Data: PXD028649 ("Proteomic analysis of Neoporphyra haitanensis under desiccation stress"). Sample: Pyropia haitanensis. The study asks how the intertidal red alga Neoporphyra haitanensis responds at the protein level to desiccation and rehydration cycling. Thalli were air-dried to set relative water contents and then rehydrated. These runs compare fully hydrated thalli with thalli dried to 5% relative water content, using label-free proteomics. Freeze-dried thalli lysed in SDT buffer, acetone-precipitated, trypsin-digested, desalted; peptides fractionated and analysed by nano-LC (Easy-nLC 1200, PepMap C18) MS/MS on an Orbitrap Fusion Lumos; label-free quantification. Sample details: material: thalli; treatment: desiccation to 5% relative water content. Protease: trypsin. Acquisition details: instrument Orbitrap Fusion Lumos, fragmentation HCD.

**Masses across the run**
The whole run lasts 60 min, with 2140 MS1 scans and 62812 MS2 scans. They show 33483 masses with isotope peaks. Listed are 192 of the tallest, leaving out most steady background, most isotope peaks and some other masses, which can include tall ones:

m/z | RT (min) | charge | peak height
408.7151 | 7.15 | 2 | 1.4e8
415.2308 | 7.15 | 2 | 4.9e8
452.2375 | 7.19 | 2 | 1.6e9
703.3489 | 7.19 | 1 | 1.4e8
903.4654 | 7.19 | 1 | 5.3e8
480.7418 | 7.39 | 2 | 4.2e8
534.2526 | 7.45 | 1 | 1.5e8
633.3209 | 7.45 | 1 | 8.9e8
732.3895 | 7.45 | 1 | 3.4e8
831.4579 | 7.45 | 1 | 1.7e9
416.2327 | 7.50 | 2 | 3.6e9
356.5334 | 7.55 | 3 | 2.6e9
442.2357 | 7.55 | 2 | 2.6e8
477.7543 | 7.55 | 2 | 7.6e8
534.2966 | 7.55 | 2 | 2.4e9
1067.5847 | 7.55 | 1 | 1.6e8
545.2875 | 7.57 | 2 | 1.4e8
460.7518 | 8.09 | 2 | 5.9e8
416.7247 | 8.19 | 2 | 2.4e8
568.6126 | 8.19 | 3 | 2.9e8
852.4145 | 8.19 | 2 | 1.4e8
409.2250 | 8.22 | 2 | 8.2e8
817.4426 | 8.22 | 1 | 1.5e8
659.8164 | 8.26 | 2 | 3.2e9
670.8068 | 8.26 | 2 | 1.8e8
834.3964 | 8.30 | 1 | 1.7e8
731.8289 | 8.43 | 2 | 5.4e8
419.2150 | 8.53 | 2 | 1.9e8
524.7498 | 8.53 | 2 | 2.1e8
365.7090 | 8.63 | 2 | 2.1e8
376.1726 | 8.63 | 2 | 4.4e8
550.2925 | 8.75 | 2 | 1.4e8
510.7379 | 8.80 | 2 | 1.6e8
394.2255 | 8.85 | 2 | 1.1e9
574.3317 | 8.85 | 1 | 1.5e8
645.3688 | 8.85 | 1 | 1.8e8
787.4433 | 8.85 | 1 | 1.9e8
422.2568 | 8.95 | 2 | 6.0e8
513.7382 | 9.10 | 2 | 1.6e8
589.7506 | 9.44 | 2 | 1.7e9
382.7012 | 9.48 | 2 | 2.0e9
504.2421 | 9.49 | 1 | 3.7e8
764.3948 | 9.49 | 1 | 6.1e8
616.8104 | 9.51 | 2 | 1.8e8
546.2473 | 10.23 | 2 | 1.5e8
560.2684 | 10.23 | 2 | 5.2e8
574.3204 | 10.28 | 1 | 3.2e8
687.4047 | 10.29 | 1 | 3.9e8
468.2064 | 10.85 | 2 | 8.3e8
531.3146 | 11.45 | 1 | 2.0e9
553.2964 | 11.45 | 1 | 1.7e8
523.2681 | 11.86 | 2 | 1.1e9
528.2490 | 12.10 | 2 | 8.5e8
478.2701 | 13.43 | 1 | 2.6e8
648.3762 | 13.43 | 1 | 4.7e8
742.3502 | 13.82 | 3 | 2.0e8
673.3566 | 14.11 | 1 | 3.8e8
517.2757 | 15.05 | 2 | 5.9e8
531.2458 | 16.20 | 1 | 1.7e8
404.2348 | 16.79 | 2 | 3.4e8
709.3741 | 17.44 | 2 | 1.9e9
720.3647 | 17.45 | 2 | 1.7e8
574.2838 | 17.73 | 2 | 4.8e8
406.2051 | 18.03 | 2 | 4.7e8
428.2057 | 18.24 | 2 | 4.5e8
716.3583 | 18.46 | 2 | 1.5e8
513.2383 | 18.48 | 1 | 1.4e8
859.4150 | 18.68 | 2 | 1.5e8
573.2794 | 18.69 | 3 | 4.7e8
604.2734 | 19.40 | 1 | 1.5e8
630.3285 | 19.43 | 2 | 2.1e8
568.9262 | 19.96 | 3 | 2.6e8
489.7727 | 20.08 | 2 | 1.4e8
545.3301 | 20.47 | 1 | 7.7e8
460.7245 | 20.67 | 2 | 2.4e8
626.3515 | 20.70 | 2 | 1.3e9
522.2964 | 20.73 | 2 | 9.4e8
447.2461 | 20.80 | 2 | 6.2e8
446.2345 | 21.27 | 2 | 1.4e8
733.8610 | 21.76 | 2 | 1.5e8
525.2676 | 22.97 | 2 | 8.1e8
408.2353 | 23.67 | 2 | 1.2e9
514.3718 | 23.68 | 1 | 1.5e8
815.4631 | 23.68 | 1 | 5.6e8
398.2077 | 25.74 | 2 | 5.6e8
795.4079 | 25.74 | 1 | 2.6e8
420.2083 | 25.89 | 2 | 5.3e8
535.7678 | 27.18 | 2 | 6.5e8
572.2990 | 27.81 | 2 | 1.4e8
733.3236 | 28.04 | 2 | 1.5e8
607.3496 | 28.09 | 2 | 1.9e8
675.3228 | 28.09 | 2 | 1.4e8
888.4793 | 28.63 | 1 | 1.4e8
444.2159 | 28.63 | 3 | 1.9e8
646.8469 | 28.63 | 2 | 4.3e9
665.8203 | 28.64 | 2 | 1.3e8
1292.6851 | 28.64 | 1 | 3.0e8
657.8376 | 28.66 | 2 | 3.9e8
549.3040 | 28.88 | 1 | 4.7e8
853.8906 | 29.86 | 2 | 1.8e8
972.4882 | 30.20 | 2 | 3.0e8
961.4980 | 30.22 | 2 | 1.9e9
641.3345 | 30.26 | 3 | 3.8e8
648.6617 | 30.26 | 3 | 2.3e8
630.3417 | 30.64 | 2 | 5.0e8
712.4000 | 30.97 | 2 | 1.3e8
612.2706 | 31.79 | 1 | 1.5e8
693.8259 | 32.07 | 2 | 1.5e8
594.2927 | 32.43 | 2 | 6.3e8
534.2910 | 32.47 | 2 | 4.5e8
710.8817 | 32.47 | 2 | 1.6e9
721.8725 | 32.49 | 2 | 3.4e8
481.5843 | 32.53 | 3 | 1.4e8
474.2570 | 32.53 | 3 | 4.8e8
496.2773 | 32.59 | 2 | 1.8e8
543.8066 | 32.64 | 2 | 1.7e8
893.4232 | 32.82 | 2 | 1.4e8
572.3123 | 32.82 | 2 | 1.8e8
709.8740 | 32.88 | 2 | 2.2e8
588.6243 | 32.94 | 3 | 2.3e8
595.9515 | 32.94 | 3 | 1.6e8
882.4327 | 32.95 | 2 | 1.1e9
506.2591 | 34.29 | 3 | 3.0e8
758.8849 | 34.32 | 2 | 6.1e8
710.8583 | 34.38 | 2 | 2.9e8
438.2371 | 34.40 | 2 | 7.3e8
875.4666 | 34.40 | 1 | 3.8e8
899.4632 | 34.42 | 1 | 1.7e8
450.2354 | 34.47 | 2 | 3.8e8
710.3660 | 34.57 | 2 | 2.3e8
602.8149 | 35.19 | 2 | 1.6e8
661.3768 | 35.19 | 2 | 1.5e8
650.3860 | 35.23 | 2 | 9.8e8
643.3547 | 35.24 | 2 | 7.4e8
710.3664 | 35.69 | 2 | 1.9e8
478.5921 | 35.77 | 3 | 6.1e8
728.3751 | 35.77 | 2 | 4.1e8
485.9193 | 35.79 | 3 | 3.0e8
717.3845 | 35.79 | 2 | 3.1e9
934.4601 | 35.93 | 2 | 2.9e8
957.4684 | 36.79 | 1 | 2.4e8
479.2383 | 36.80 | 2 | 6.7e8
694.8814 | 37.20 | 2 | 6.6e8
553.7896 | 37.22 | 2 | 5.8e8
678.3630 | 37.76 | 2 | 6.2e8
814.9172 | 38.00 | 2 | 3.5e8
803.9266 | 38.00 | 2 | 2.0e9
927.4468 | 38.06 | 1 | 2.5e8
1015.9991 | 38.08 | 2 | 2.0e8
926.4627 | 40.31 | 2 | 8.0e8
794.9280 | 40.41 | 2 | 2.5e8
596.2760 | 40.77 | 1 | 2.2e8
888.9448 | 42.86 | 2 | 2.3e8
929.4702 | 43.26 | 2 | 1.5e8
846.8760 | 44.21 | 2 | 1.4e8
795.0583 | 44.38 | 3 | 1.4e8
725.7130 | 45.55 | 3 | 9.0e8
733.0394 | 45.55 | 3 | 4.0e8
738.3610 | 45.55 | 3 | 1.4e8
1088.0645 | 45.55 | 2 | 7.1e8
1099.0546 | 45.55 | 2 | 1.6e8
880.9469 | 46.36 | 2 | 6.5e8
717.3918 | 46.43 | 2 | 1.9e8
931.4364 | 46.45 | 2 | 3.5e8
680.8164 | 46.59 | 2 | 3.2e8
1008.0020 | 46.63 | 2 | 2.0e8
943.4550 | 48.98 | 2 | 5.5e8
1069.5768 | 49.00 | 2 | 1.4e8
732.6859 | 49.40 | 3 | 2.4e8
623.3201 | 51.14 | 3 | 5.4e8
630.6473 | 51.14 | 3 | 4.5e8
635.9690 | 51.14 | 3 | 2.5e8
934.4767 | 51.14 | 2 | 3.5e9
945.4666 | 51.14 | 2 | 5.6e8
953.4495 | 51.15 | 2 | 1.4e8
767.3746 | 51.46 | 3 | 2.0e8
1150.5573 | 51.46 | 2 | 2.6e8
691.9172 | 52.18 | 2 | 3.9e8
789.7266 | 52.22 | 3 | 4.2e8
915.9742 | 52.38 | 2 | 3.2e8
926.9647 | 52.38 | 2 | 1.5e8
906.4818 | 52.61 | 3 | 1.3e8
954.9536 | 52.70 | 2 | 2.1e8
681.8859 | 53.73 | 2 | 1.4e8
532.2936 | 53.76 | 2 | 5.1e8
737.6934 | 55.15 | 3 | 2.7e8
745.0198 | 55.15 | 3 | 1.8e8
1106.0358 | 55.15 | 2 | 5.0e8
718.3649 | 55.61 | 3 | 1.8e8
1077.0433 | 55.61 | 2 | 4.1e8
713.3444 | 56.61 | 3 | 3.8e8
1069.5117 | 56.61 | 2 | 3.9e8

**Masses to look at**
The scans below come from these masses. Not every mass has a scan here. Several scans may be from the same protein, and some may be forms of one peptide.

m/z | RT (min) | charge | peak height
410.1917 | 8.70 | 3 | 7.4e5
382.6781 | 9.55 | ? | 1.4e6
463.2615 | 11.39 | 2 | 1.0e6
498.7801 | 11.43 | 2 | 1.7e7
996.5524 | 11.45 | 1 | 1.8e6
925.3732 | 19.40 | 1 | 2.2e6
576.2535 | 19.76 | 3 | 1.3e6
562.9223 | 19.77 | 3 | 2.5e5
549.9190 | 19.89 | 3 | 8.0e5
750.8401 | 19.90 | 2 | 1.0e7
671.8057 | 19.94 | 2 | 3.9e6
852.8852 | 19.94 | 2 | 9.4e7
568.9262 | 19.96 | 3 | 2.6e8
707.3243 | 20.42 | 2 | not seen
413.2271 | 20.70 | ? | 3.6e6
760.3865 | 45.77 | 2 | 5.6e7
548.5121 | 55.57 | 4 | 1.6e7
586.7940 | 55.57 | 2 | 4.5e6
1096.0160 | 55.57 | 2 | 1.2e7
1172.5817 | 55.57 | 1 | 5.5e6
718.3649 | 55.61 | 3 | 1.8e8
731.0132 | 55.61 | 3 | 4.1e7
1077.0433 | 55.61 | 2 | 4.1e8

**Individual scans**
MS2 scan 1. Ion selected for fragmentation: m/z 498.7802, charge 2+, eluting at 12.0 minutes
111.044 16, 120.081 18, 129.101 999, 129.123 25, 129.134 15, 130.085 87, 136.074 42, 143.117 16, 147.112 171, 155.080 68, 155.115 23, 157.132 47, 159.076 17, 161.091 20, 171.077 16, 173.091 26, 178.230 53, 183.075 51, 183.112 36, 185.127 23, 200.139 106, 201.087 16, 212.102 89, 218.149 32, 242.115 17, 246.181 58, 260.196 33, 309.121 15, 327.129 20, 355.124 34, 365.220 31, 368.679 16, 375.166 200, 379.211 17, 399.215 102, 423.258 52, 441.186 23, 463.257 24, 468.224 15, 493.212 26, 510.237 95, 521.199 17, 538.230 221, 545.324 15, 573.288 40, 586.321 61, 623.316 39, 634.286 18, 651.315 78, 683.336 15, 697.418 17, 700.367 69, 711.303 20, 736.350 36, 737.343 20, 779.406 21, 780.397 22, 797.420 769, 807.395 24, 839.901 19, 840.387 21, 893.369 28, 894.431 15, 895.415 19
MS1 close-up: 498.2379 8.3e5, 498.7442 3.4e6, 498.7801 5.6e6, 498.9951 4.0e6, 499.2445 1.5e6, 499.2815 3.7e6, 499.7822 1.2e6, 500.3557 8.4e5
Plausible peptides:
1. AKPNYYIK [confident]
Protein: Ribulose bisphosphate carboxylase small subunit (rbcS, Q760R4, Pyropia haitanensis)
Peak labels: y1 147.112, y2 260.196, y3 423.258, y4 586.321, y5 700.367, y6 797.420, y6²⁺ 399.215, y7²⁺ 463.257, b2 200.139, y1-H2O 129.101, y1-NH3 130.085, y5-NH3 683.336, y6-NH3 780.397, b2-NH3 183.112, internal-PNY 375.166, internal-PNYY 538.230, internal-PNYYI 651.315, immonium Y 136.074

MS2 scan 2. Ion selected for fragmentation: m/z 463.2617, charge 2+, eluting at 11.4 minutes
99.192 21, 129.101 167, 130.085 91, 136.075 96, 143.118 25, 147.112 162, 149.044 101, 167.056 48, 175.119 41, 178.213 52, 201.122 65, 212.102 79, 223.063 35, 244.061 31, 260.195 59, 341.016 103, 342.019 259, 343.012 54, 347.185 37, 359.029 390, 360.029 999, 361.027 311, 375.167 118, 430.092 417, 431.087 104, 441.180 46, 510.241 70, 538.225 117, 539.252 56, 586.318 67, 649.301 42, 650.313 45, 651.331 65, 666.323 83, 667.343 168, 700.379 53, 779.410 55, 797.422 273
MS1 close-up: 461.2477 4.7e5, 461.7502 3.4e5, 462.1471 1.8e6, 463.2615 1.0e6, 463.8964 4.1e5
Relative to scan 1, this peptide measures about 71.04 Da lighter. Shared peaks include scan 1's y1, y2, y4, y5 and y6.
Plausible peptides:
1. KPNYYIK [confident]
Protein: Ribulose bisphosphate carboxylase small subunit (rbcS, Q760R4, Pyropia haitanensis)
Peak labels: y1 147.112, y2 260.195, y4 586.318, y5 700.379, y6 797.422, b5 666.323, b6 779.410, y1-H2O 129.101, y1-NH3 130.085, b5-NH3 649.301, immonium Y 136.075

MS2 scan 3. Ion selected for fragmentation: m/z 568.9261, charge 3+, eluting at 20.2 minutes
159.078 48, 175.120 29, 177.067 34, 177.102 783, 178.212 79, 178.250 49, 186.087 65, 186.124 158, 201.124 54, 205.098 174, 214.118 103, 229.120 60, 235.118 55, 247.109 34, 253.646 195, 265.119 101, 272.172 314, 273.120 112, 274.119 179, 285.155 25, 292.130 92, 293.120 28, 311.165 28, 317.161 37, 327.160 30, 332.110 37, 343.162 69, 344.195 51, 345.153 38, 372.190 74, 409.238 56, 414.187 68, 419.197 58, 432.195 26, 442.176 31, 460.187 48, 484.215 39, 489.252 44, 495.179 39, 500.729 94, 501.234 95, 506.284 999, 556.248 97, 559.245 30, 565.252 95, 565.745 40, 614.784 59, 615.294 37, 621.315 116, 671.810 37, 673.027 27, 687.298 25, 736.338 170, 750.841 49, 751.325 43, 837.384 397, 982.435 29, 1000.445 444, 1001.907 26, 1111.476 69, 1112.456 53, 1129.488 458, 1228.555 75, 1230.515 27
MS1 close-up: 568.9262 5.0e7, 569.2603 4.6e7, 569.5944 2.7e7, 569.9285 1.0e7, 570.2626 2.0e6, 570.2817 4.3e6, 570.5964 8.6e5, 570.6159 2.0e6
Plausible peptides:
1. GFSANVEYTDDPHPR [confident]
Protein: Ribulose bisphosphate carboxylase small subunit (rbcS, Q760R4, Pyropia haitanensis)
Peak labels: y1 175.120, y2 272.172, y3 409.238, y4 506.284, y4²⁺ 253.646, y5 621.315, y6 736.338, y7 837.384, y7²⁺ 419.197, y8 1000.445, y8²⁺ 500.729, y9 1129.488, y9²⁺ 565.252, y10 1228.555, y10²⁺ 614.784, y11²⁺ 671.810, y13²⁺ 750.841, b2 205.098, b3 292.130, y4-NH3 489.252, y8-H2O 982.435, y9-H2O 1111.476, y9-NH3 1112.456, y9-H2O²⁺ 556.248, b3-H2O 274.119, b4-H2O 345.153, b5-NH3 460.187, b6-NH3 559.245, a2 177.102, internal-SA 159.078, internal-AN 186.087, internal-NV-CO 186.124, internal-VE-CO 201.124, internal-NV 214.118, internal-VE 229.120, internal-PH 235.118, internal-YT-H2O 247.109, internal-YT 265.119, internal-SAN 273.120, internal-ANV 285.155, internal-TDD 332.110, internal-NVE 343.162, internal-SANV 372.190, y8²⁺ iso1 501.234

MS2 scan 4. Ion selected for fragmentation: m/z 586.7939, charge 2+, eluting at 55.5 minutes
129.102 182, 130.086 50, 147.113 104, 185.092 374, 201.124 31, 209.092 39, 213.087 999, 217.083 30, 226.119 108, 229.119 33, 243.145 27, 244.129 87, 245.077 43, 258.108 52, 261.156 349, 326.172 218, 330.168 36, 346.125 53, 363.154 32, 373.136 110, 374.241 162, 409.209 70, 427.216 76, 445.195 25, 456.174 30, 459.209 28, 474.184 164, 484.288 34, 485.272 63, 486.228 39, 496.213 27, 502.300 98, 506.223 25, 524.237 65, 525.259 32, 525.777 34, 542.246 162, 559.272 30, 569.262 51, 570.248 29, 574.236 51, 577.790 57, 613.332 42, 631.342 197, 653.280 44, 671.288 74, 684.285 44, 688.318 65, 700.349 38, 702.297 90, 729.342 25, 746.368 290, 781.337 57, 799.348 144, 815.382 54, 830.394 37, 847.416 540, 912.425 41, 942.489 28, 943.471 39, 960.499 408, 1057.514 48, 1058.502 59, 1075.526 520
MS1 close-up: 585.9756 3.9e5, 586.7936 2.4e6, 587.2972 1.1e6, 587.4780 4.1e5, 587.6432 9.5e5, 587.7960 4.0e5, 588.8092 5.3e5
Plausible peptides:
1. PDLTDEQINK [confident]
Protein: Ribulose bisphosphate carboxylase small subunit (rbcS, Q760R4, Pyropia haitanensis)
Peak labels: y1 147.113, y2 261.156, y3 374.241, y4 502.300, y5 631.342, y6 746.368, y7 847.416, y8 960.499, y9 1075.526, b2 213.087, b3 326.172, b4 427.216, b5 542.246, b6 671.288, b7 799.348, b8 912.425, y1-H2O 129.102, y1-NH3 130.086, y2-H2O 243.145, y2-NH3 244.129, y4-H2O 484.288, y4-NH3 485.272, y5-H2O 613.332, y6-NH3 729.342, y7-NH3 830.394, y8-H2O 942.489, y8-NH3 943.471, y9-H2O 1057.514, y9-NH3 1058.502, b4-H2O 409.209, b5-H2O 524.237, b6-H2O 653.280, b7-H2O 781.337, a2 185.092, precursor-H2O²⁺ 577.790, internal-DL-CO 201.124, internal-TD 217.083, internal-DL 229.119, internal-DE 245.077, internal-EQ 258.108, internal-DLT 330.168, internal-TDE 346.125, internal-DEQ 373.136, internal-DLTD 445.195, internal-LTDE 459.209, internal-TDEQ 474.184

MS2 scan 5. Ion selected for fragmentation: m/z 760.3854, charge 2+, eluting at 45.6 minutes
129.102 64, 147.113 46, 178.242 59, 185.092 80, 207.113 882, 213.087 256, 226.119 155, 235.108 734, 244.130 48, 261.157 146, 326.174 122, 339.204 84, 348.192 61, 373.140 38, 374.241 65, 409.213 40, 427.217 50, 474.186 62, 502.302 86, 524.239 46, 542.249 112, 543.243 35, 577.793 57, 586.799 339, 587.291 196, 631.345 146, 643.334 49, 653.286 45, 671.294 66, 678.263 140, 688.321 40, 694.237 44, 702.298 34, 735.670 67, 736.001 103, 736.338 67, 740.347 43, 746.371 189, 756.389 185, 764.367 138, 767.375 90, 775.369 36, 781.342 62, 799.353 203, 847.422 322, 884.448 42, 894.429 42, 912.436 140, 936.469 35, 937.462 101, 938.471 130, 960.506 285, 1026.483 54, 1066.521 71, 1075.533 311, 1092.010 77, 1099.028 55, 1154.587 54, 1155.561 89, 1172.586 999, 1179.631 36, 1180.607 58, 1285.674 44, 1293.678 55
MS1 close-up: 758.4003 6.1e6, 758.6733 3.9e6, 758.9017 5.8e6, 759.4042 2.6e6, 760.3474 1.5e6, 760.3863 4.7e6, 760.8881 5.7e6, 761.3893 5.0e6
Relative to scan 4, this peptide measures about 347.18 Da heavier. Recurring here: scan 4's y2, y3, y4, y5, y6, y7, y8 and y9.
Plausible peptides:
1. SFLPDLTDEQINK [confident]
Protein: Ribulose bisphosphate carboxylase small subunit (rbcS, Q760R4, Pyropia haitanensis)
Peak labels: y1 147.113, y2 261.157, y3 374.241, y4 502.302, y5 631.345, y6 746.371, y7 847.422, y8 960.506, y9 1075.533, y10 1172.586, y10²⁺ 586.799, y11 1285.674, y11²⁺ 643.334, b2 235.108, b3 348.192, y1-H2O 129.102, y2-NH3 244.130, y10-H2O 1154.587, y10-NH3 1155.561, y10-H2O²⁺ 577.793, b7-H2O 756.389, a2 207.113, internal-PD-CO 185.092, internal-PD 213.087, internal-LPD 326.174, internal-DEQ 373.140, internal-TDEQ 474.186, internal-PDLTD 542.249, internal-PDLTDE 671.294

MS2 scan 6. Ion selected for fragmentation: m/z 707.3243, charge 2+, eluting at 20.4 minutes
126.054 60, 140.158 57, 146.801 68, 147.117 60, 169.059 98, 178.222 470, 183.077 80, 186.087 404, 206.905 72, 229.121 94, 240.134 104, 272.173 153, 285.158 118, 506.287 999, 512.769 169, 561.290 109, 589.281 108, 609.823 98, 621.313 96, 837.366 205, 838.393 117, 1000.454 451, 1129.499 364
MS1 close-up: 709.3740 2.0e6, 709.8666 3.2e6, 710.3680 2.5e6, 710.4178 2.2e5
Compared with scan 3, this peptide measures about 291.12 Da lighter. Recurring here: scan 3's y2, y4, y5, y8 and y9.
Plausible peptides:
1. ANVEYTDDPHPR [confident]
Protein: Ribulose bisphosphate carboxylase small subunit (rbcS, Q760R4, Pyropia haitanensis)
Peak labels: y2 272.173, y4 506.287, y5 621.313, y8 1000.454, y9 1129.499, b2 186.087, b3 285.158, internal-VE 229.121

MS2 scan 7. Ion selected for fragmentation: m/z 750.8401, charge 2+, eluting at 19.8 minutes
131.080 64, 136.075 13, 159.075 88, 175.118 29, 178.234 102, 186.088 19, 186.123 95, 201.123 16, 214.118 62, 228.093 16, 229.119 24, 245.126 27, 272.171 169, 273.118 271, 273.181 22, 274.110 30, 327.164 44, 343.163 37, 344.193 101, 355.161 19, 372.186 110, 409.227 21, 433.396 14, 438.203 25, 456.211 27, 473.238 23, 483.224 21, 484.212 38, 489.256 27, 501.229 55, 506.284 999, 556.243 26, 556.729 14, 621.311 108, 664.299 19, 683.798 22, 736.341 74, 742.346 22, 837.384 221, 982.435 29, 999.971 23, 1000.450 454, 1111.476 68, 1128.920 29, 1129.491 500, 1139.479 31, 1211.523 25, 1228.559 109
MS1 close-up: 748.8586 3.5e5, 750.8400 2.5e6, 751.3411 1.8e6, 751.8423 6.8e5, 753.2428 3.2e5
Against scan 6, the neutral mass is about 87.03 Da heavier. Shared peaks include scan 6's y2, y4, y5, y8 and y9. Moved by the same mass: scan 6's b2 to 273.118 (b3 here), b3 to 372.186 (b4 here).
Plausible peptides:
1. SANVEYTDDPHPR [confident]
Protein: Ribulose bisphosphate carboxylase small subunit (rbcS, Q760R4, Pyropia haitanensis)
Peak labels: y1 175.118, y2 272.171, y3 409.227, y4 506.284, y5 621.311, y6 736.341, y7 837.384, y8 1000.450, y9 1129.491, y10 1228.559, b2 159.075, b3 273.118, b4 372.186, b5 501.229, b6 664.299, y4-NH3 489.256, y8-H2O 982.435, y9-H2O 1111.476, y9-H2O²⁺ 556.243, y9-NH3²⁺ 556.729, y10-NH3 1211.523, b4-NH3 355.161, b5-H2O 483.224, b5-NH3 484.212, a2 131.080, a3 245.126, a4 344.193, a5 473.238, internal-AN 186.088, internal-NV-CO 186.123, internal-VE-CO 201.123, internal-NV 214.118, internal-VE 229.119, internal-NVE 343.163, immonium Y 136.075

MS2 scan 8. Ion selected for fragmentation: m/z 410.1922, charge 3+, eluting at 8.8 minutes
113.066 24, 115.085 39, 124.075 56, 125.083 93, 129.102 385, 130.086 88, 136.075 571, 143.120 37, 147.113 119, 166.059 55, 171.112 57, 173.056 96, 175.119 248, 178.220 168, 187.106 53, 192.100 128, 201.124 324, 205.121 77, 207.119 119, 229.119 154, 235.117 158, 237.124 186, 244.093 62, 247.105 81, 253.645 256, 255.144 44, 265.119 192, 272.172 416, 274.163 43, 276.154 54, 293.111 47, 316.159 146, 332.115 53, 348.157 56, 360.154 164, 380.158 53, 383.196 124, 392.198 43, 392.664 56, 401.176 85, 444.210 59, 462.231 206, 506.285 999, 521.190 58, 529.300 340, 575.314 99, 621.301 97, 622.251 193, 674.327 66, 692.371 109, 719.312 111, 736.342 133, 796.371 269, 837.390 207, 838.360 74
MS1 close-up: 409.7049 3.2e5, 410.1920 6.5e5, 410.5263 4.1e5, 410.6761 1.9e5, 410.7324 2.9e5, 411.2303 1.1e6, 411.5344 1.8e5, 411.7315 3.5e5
Relative to scan 6, the neutral mass is about 185.08 Da lighter. Shared peaks include scan 6's y2, y4 and y5.
Plausible peptides:
1. VEYTDDPHPR [confident]
Protein: Ribulose bisphosphate carboxylase small subunit (rbcS, Q760R4, Pyropia haitanensis)
Peak labels: y1 175.119, y2 272.172, y3²⁺ 205.121, y4 506.285, y4²⁺ 253.645, y5 621.301, y6 736.342, y7 837.390, b2 229.119, y2-NH3 255.144, y3-NH3 392.198, y6-NH3 719.312, y6-NH3²⁺ 360.154, a2 201.124, internal-PH 235.117, internal-YT-CO 237.124, internal-YT 265.119, internal-EY 293.111, immonium Y 136.075

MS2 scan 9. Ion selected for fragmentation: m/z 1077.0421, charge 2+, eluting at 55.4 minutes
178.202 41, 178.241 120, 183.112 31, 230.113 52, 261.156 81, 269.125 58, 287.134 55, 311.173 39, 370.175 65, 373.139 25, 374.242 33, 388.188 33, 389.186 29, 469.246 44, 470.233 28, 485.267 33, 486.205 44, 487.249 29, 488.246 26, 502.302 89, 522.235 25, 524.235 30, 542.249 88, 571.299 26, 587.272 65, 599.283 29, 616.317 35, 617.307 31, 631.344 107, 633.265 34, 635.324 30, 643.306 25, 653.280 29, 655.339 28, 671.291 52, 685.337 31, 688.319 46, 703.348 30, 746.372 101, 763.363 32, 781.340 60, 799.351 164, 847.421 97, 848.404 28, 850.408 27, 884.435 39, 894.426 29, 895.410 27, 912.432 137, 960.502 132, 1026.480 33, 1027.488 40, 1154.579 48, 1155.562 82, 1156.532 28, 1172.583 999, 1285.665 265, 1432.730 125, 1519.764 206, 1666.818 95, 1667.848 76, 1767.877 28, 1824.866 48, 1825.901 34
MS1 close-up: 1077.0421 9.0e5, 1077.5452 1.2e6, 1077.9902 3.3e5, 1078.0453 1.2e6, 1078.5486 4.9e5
Against scan 5, the neutral mass is about 633.31 Da heavier. The peaks in common include that scan's y3, y4, y5, y6, y7, y8, y10 and y11.
Plausible peptides:
1. VTQGTFSFLPDLTDEQINK [confident]
Protein: Ribulose bisphosphate carboxylase small subunit (rbcS, Q760R4, Pyropia haitanensis)
Peak labels: y2 261.156, y3 374.242, y4 502.302, y5 631.344, y6 746.372, y7 847.421, y8 960.502, y10 1172.583, y11 1285.665, y12 1432.730, y13 1519.764, y14 1666.818, y15 1767.877, y15²⁺ 884.435, y16 1824.866, y18²⁺ 1027.488, b5 487.249, y4-NH3 485.267, y10-H2O 1154.579, y10-NH3 1155.562, b2-H2O 183.112, b3-H2O 311.173, b5-H2O 469.246, b5-NH3 470.233, b6-H2O 616.317, b7-H2O 703.348, b8-H2O 850.408, internal-TQ 230.113, internal-TQG-H2O 269.125, internal-TQG 287.134, internal-DEQ 373.139, internal-PDLTD 542.249, internal-PDLTDE 671.291

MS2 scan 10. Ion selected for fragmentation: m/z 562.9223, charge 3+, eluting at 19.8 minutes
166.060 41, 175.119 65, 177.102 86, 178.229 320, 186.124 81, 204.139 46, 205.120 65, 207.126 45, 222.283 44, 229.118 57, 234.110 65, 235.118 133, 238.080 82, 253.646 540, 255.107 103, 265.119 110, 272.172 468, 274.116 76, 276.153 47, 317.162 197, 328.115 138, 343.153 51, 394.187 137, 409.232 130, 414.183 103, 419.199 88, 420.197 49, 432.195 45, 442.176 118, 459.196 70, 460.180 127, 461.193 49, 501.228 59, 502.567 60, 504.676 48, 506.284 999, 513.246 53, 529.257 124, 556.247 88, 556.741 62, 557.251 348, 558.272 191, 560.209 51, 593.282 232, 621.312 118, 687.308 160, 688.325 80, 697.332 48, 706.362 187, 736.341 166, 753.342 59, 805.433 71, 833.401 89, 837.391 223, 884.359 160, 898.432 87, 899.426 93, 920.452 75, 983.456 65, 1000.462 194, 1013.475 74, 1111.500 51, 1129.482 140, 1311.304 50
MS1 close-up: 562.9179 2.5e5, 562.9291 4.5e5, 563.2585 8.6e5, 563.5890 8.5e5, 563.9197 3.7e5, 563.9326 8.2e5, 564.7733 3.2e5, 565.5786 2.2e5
Relative to scan 3, the neutral mass is about 18.01 Da lighter. The peaks in common include scan 3's y4, y4²⁺, y5, y6, y7, y7²⁺, y8 and y9. Moved by the same mass: scan 3's b3 to 274.116.
Plausible peptides:
1. GFS[Dehydrated]ANVEYTDDPHPR [leaning]
2. GFSANVE[Dehydrated]YTDDPHPR [doubtful]
Same sequence; the site is what is uncertain.
Protein: Ribulose bisphosphate carboxylase small subunit (rbcS, Q760R4, Pyropia haitanensis), if the peptide is right
Peak labels for the leading candidate: y1 175.119, y2 272.172, y3 409.232, y3²⁺ 205.120, y4 506.284, y4²⁺ 253.646, y5 621.312, y6 736.341, y7 837.391, y7²⁺ 419.199, y8 1000.462, y9 1129.482, b3 274.116, b5 459.196, b6 558.272, b7 687.308, y9-H2O 1111.500, y9-H2O²⁺ 556.247, y9-NH3²⁺ 556.741, b5-NH3 442.176, a2 177.102, precursor-NH3³⁺ 557.251, internal-PH-CO 207.126, internal-VE 229.118, internal-PH 235.118, internal-YT 265.119, internal-DDP 328.115

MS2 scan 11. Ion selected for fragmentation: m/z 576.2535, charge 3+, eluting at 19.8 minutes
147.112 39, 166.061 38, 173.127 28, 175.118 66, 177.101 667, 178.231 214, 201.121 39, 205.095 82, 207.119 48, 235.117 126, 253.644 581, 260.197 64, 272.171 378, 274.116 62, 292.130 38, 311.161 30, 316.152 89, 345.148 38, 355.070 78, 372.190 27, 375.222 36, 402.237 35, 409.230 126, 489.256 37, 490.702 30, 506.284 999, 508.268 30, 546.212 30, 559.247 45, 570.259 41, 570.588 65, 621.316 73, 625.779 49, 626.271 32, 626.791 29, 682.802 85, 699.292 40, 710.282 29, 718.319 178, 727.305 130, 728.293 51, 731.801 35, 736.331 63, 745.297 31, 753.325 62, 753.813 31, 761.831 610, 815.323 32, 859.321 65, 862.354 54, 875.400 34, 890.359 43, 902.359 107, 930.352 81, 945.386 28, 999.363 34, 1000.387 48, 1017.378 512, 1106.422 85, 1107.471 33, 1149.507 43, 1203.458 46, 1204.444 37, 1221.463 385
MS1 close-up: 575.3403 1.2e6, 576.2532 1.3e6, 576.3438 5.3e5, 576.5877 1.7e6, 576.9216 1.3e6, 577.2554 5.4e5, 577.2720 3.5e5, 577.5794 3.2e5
Against scan 3, the neutral mass is about 21.98 Da heavier. Shared peaks include that scan's b3, y1, y2, y3, y4, y4²⁺, y5 and y6. Moved by the same mass, divided by the ion's charge: scan 3's y10²⁺ to 625.779, y11²⁺ to 682.802, y13²⁺ to 761.831.
Plausible peptides:
1. GFSANVEYTDDPHPR, carrying a sodium ion in place of a proton (+21.982 Da) at an undetermined site [fairly confident]
Protein: Ribulose bisphosphate carboxylase small subunit (rbcS, Q760R4, Pyropia haitanensis)
Peak labels: y1 175.118, y2 272.171, y3 409.230, y4 506.284, y4²⁺ 253.644, y5 621.316, y5²⁺ 311.161, y6 736.331, y10²⁺ 625.779, y11²⁺ 682.802, y12²⁺ 718.319, y13²⁺ 761.831, b2 205.095, b3 292.130, b7 727.305, b8 890.359, b10 1106.422, b11 1221.463, b13²⁺ 728.293, y4-NH3 489.256, y13-NH3²⁺ 753.325, b3-H2O 274.116, b6-NH3 559.247, b7-NH3 710.282, b11-H2O 1203.458, b11-NH3 1204.444, a2 177.101, precursor-H2O³⁺ 570.259, precursor-NH3³⁺ 570.588, internal-PH 235.117, internal-SANV 372.190

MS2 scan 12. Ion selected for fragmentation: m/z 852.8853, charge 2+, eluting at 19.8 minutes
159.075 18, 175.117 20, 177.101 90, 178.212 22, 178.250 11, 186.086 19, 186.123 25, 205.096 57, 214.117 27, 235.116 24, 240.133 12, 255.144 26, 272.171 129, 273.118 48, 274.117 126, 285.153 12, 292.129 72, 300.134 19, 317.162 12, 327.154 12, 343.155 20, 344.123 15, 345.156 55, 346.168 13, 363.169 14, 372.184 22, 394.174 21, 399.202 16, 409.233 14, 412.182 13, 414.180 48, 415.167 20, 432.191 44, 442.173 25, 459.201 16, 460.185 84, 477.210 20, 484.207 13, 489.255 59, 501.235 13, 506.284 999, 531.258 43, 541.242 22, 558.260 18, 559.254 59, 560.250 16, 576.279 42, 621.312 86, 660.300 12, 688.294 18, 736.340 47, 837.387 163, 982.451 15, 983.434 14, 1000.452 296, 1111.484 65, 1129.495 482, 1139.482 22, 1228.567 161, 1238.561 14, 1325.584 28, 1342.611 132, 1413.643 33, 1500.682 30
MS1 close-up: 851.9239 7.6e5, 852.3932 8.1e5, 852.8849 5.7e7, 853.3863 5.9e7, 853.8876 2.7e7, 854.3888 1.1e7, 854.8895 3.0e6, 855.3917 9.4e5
The same neutral mass as scan 3, in a different charge state and at about the same time. Recurring here: that scan's y3, y4, y5, y6, y7, y8, y9 and y10.
Plausible peptides:
1. GFSANVEYTDDPHPR [confident]
Protein: Ribulose bisphosphate carboxylase small subunit (rbcS, Q760R4, Pyropia haitanensis)
Peak labels: y1 175.117, y2 272.171, y3 409.233, y4 506.284, y5 621.312, y6 736.340, y7 837.387, y8 1000.452, y9 1129.495, y10 1228.567, y11 1342.611, y12 1413.643, y13 1500.682, b2 205.096, b3 292.129, b4 363.169, b5 477.210, b6 576.279, y2-NH3 255.144, y4-NH3 489.255, y8-H2O 982.451, y8-NH3 983.434, y9-H2O 1111.484, y11-NH3 1325.584, b3-H2O 274.117, b4-H2O 345.156, b5-H2O 459.201, b5-NH3 460.185, b6-H2O 558.260, b6-NH3 559.254, b7-NH3 688.294, a2 177.101, internal-SA 159.075, internal-AN 186.086, internal-NV-CO 186.123, internal-NV 214.117, internal-SAN 273.118

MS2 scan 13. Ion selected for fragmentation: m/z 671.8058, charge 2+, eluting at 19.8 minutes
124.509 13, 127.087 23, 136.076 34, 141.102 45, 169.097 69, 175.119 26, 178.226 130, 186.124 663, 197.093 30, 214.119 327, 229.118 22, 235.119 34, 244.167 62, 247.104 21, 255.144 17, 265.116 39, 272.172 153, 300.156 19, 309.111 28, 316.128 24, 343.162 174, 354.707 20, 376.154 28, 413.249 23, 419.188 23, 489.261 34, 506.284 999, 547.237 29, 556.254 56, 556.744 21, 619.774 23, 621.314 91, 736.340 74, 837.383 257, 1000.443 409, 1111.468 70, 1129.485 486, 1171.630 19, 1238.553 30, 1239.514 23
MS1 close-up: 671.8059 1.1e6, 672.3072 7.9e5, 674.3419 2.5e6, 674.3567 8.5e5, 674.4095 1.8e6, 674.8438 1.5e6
Against scan 6, this peptide measures about 71.04 Da lighter. Shared peaks include that scan's y2, y4, y5, y8 and y9. Moved by the same mass: that scan's b3 to 214.119 (b2 here).
Plausible peptides:
1. NVEYTDDPHPR [confident]
Protein: Ribulose bisphosphate carboxylase small subunit (rbcS, Q760R4, Pyropia haitanensis)
Peak labels: y1 175.119, y2 272.172, y4 506.284, y5 621.314, y6 736.340, y7 837.383, y8 1000.443, y9 1129.485, b2 214.119, b3 343.162, y2-NH3 255.144, y4-NH3 489.261, y9-NH3²⁺ 556.744, b2-NH3 197.093, a2 186.124, internal-VE 229.118, internal-PH 235.119, internal-YT 265.116, immonium Y 136.076

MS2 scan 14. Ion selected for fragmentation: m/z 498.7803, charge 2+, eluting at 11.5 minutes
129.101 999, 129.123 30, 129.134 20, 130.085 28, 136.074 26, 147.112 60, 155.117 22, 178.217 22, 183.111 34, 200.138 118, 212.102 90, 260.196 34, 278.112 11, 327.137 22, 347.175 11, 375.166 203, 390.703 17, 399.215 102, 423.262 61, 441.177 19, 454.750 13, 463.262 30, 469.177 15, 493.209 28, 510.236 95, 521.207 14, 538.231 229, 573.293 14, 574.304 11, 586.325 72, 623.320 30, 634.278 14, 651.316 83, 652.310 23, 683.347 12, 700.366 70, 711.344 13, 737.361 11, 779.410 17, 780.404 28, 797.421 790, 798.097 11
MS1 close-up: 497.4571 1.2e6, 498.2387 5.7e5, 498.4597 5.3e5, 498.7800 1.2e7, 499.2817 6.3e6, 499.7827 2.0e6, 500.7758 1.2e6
The same precursor as scan 1. Shared peaks include that scan's y1, y2, y3, y4, y5, y6, y6²⁺ and y7²⁺.
Plausible peptides:
1. AKPNYYIK [confident]
Protein: Ribulose bisphosphate carboxylase small subunit (rbcS, Q760R4, Pyropia haitanensis)
Peak labels: y1 147.112, y2 260.196, y3 423.262, y4 586.325, y5 700.366, y6 797.421, y6²⁺ 399.215, y7²⁺ 463.262, b2 200.138, b5 574.304, b6 737.361, y1-H2O 129.101, y1-NH3 130.085, y5-NH3 683.347, y6-NH3 780.404, y6-NH3²⁺ 390.703, y7-NH3²⁺ 454.750, b2-NH3 183.111, internal-PN 212.102, internal-NY 278.112, internal-YY 327.137, internal-PNY 375.166, internal-NYY 441.177, internal-PNYY 538.231, internal-PNYYI 651.316, immonium Y 136.074

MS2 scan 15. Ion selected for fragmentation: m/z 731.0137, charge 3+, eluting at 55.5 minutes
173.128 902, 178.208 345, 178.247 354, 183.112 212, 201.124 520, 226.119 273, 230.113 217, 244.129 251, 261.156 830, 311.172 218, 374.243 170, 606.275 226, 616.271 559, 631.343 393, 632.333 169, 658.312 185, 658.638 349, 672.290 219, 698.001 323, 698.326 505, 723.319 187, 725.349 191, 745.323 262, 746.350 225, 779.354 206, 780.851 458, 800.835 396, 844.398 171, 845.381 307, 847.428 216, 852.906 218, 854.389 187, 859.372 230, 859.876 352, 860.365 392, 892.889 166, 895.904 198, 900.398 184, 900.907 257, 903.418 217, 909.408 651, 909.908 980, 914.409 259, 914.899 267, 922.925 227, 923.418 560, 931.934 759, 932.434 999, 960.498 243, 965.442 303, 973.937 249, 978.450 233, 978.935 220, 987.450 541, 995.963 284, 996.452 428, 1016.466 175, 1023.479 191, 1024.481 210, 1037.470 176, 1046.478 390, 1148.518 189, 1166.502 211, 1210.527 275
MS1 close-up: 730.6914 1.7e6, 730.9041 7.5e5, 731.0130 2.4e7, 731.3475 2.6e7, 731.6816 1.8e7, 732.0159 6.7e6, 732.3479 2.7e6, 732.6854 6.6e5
Against scan 9, this peptide measures about 37.95 Da heavier. Recurring here: scan 9's y2, y3, y5, y7 and y8. Shifted by that mass, divided by the ion's charge: that scan's y10 to 1210.527, y15²⁺ to 903.418, y18²⁺ to 1046.478.
Plausible peptides:
1. VTQGTFSFLPDLTDEQINK plus a calcium ion in place of two protons (+37.947 Da), site not determined [fairly confident]
Protein: Ribulose bisphosphate carboxylase small subunit (rbcS, Q760R4, Pyropia haitanensis)
Peak labels: y2 261.156, y3 374.243, y5 631.343, y7 847.428, y8 960.498, y10 1210.527, y13²⁺ 779.354, y14²⁺ 852.906, y15²⁺ 903.418, y16²⁺ 931.934, y17²⁺ 995.963, y18²⁺ 1046.478, b2 201.124, y2-NH3 244.129, y16-H2O²⁺ 922.925, y16-NH3²⁺ 923.418, y17-NH3²⁺ 987.450, y18-H2O²⁺ 1037.470, b2-H2O 183.112, b3-H2O 311.172, a2 173.128, precursor-NH3³⁺ 725.349, y16²⁺ iso1 932.434

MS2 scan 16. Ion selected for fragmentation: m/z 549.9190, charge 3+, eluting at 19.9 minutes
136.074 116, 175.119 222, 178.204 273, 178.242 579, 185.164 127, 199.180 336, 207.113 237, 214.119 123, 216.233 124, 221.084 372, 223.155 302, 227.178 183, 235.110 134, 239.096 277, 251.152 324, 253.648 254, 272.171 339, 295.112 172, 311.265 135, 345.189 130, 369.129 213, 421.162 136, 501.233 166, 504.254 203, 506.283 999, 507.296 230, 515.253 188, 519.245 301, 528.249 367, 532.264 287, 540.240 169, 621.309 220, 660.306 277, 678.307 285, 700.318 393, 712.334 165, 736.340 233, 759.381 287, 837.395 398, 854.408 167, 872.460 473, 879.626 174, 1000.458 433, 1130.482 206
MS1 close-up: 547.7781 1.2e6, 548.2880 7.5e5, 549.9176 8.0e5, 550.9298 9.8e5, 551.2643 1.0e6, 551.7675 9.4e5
Against scan 12, the neutral mass is about 57.02 Da lighter. Shared peaks include scan 12's y1, y2, y4, y5, y6, y7 and y8. Moved by the same mass: that scan's b3 to 235.110 (b2 here).
Plausible peptides:
1. FSANVEYTDDPHPR [confident]
Protein: Ribulose bisphosphate carboxylase small subunit (rbcS, Q760R4, Pyropia haitanensis)
Peak labels: y1 175.119, y2 272.171, y4 506.283, y4²⁺ 253.648, y5 621.309, y6 736.340, y7 837.395, y8 1000.458, b2 235.110, a2 207.113, immonium Y 136.074

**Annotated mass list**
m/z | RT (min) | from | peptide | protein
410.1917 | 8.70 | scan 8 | VEYTDDPHPR | rbcS
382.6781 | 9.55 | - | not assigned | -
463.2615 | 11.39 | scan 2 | KPNYYIK | rbcS
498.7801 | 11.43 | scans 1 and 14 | AKPNYYIK | rbcS
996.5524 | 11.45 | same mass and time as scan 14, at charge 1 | AKPNYYIK | rbcS
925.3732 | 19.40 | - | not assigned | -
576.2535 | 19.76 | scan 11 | GFSANVEYTDDPHPR + a sodium ion in place of a proton (+21.982 Da) (site open) | rbcS
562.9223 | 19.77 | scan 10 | GFS[Dehydrated]ANVEYTDDPHPR (uncertain) | rbcS, if the peptide is right
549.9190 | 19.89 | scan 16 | FSANVEYTDDPHPR | rbcS
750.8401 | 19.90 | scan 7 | SANVEYTDDPHPR | rbcS
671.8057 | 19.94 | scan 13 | NVEYTDDPHPR | rbcS
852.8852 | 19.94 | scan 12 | GFSANVEYTDDPHPR | rbcS
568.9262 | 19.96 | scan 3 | GFSANVEYTDDPHPR | rbcS
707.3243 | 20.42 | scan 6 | ANVEYTDDPHPR | rbcS
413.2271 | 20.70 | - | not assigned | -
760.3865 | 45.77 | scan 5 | SFLPDLTDEQINK | rbcS
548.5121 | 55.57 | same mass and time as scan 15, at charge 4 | VTQGTFSFLPDLTDEQINK plus a calcium ion in place of two protons (+37.947 Da), site not determined | rbcS
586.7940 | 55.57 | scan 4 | PDLTDEQINK | rbcS
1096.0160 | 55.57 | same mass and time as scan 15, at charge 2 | VTQGTFSFLPDLTDEQINK with a calcium ion in place of two protons (+37.947 Da) (unlocalised) | rbcS
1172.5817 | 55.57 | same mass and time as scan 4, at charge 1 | PDLTDEQINK | rbcS
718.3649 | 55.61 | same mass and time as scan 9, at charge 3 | VTQGTFSFLPDLTDEQINK | rbcS
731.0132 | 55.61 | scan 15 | VTQGTFSFLPDLTDEQINK plus a calcium ion in place of two protons (+37.947 Da), site not determined | rbcS
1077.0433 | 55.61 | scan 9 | VTQGTFSFLPDLTDEQINK | rbcS

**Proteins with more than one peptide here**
- Scans 1, 2, 3, 4, 5, 6, 7, 8, 9, 11, 12, 13, 14, 15 and 16: 11 peptides of Ribulose bisphosphate carboxylase small subunit (rbcS, Q760R4, Pyropia haitanensis). These scans cover residues 3-21, 30-44 and 74-81 of its 138 residues. Scan 10 may belong here too.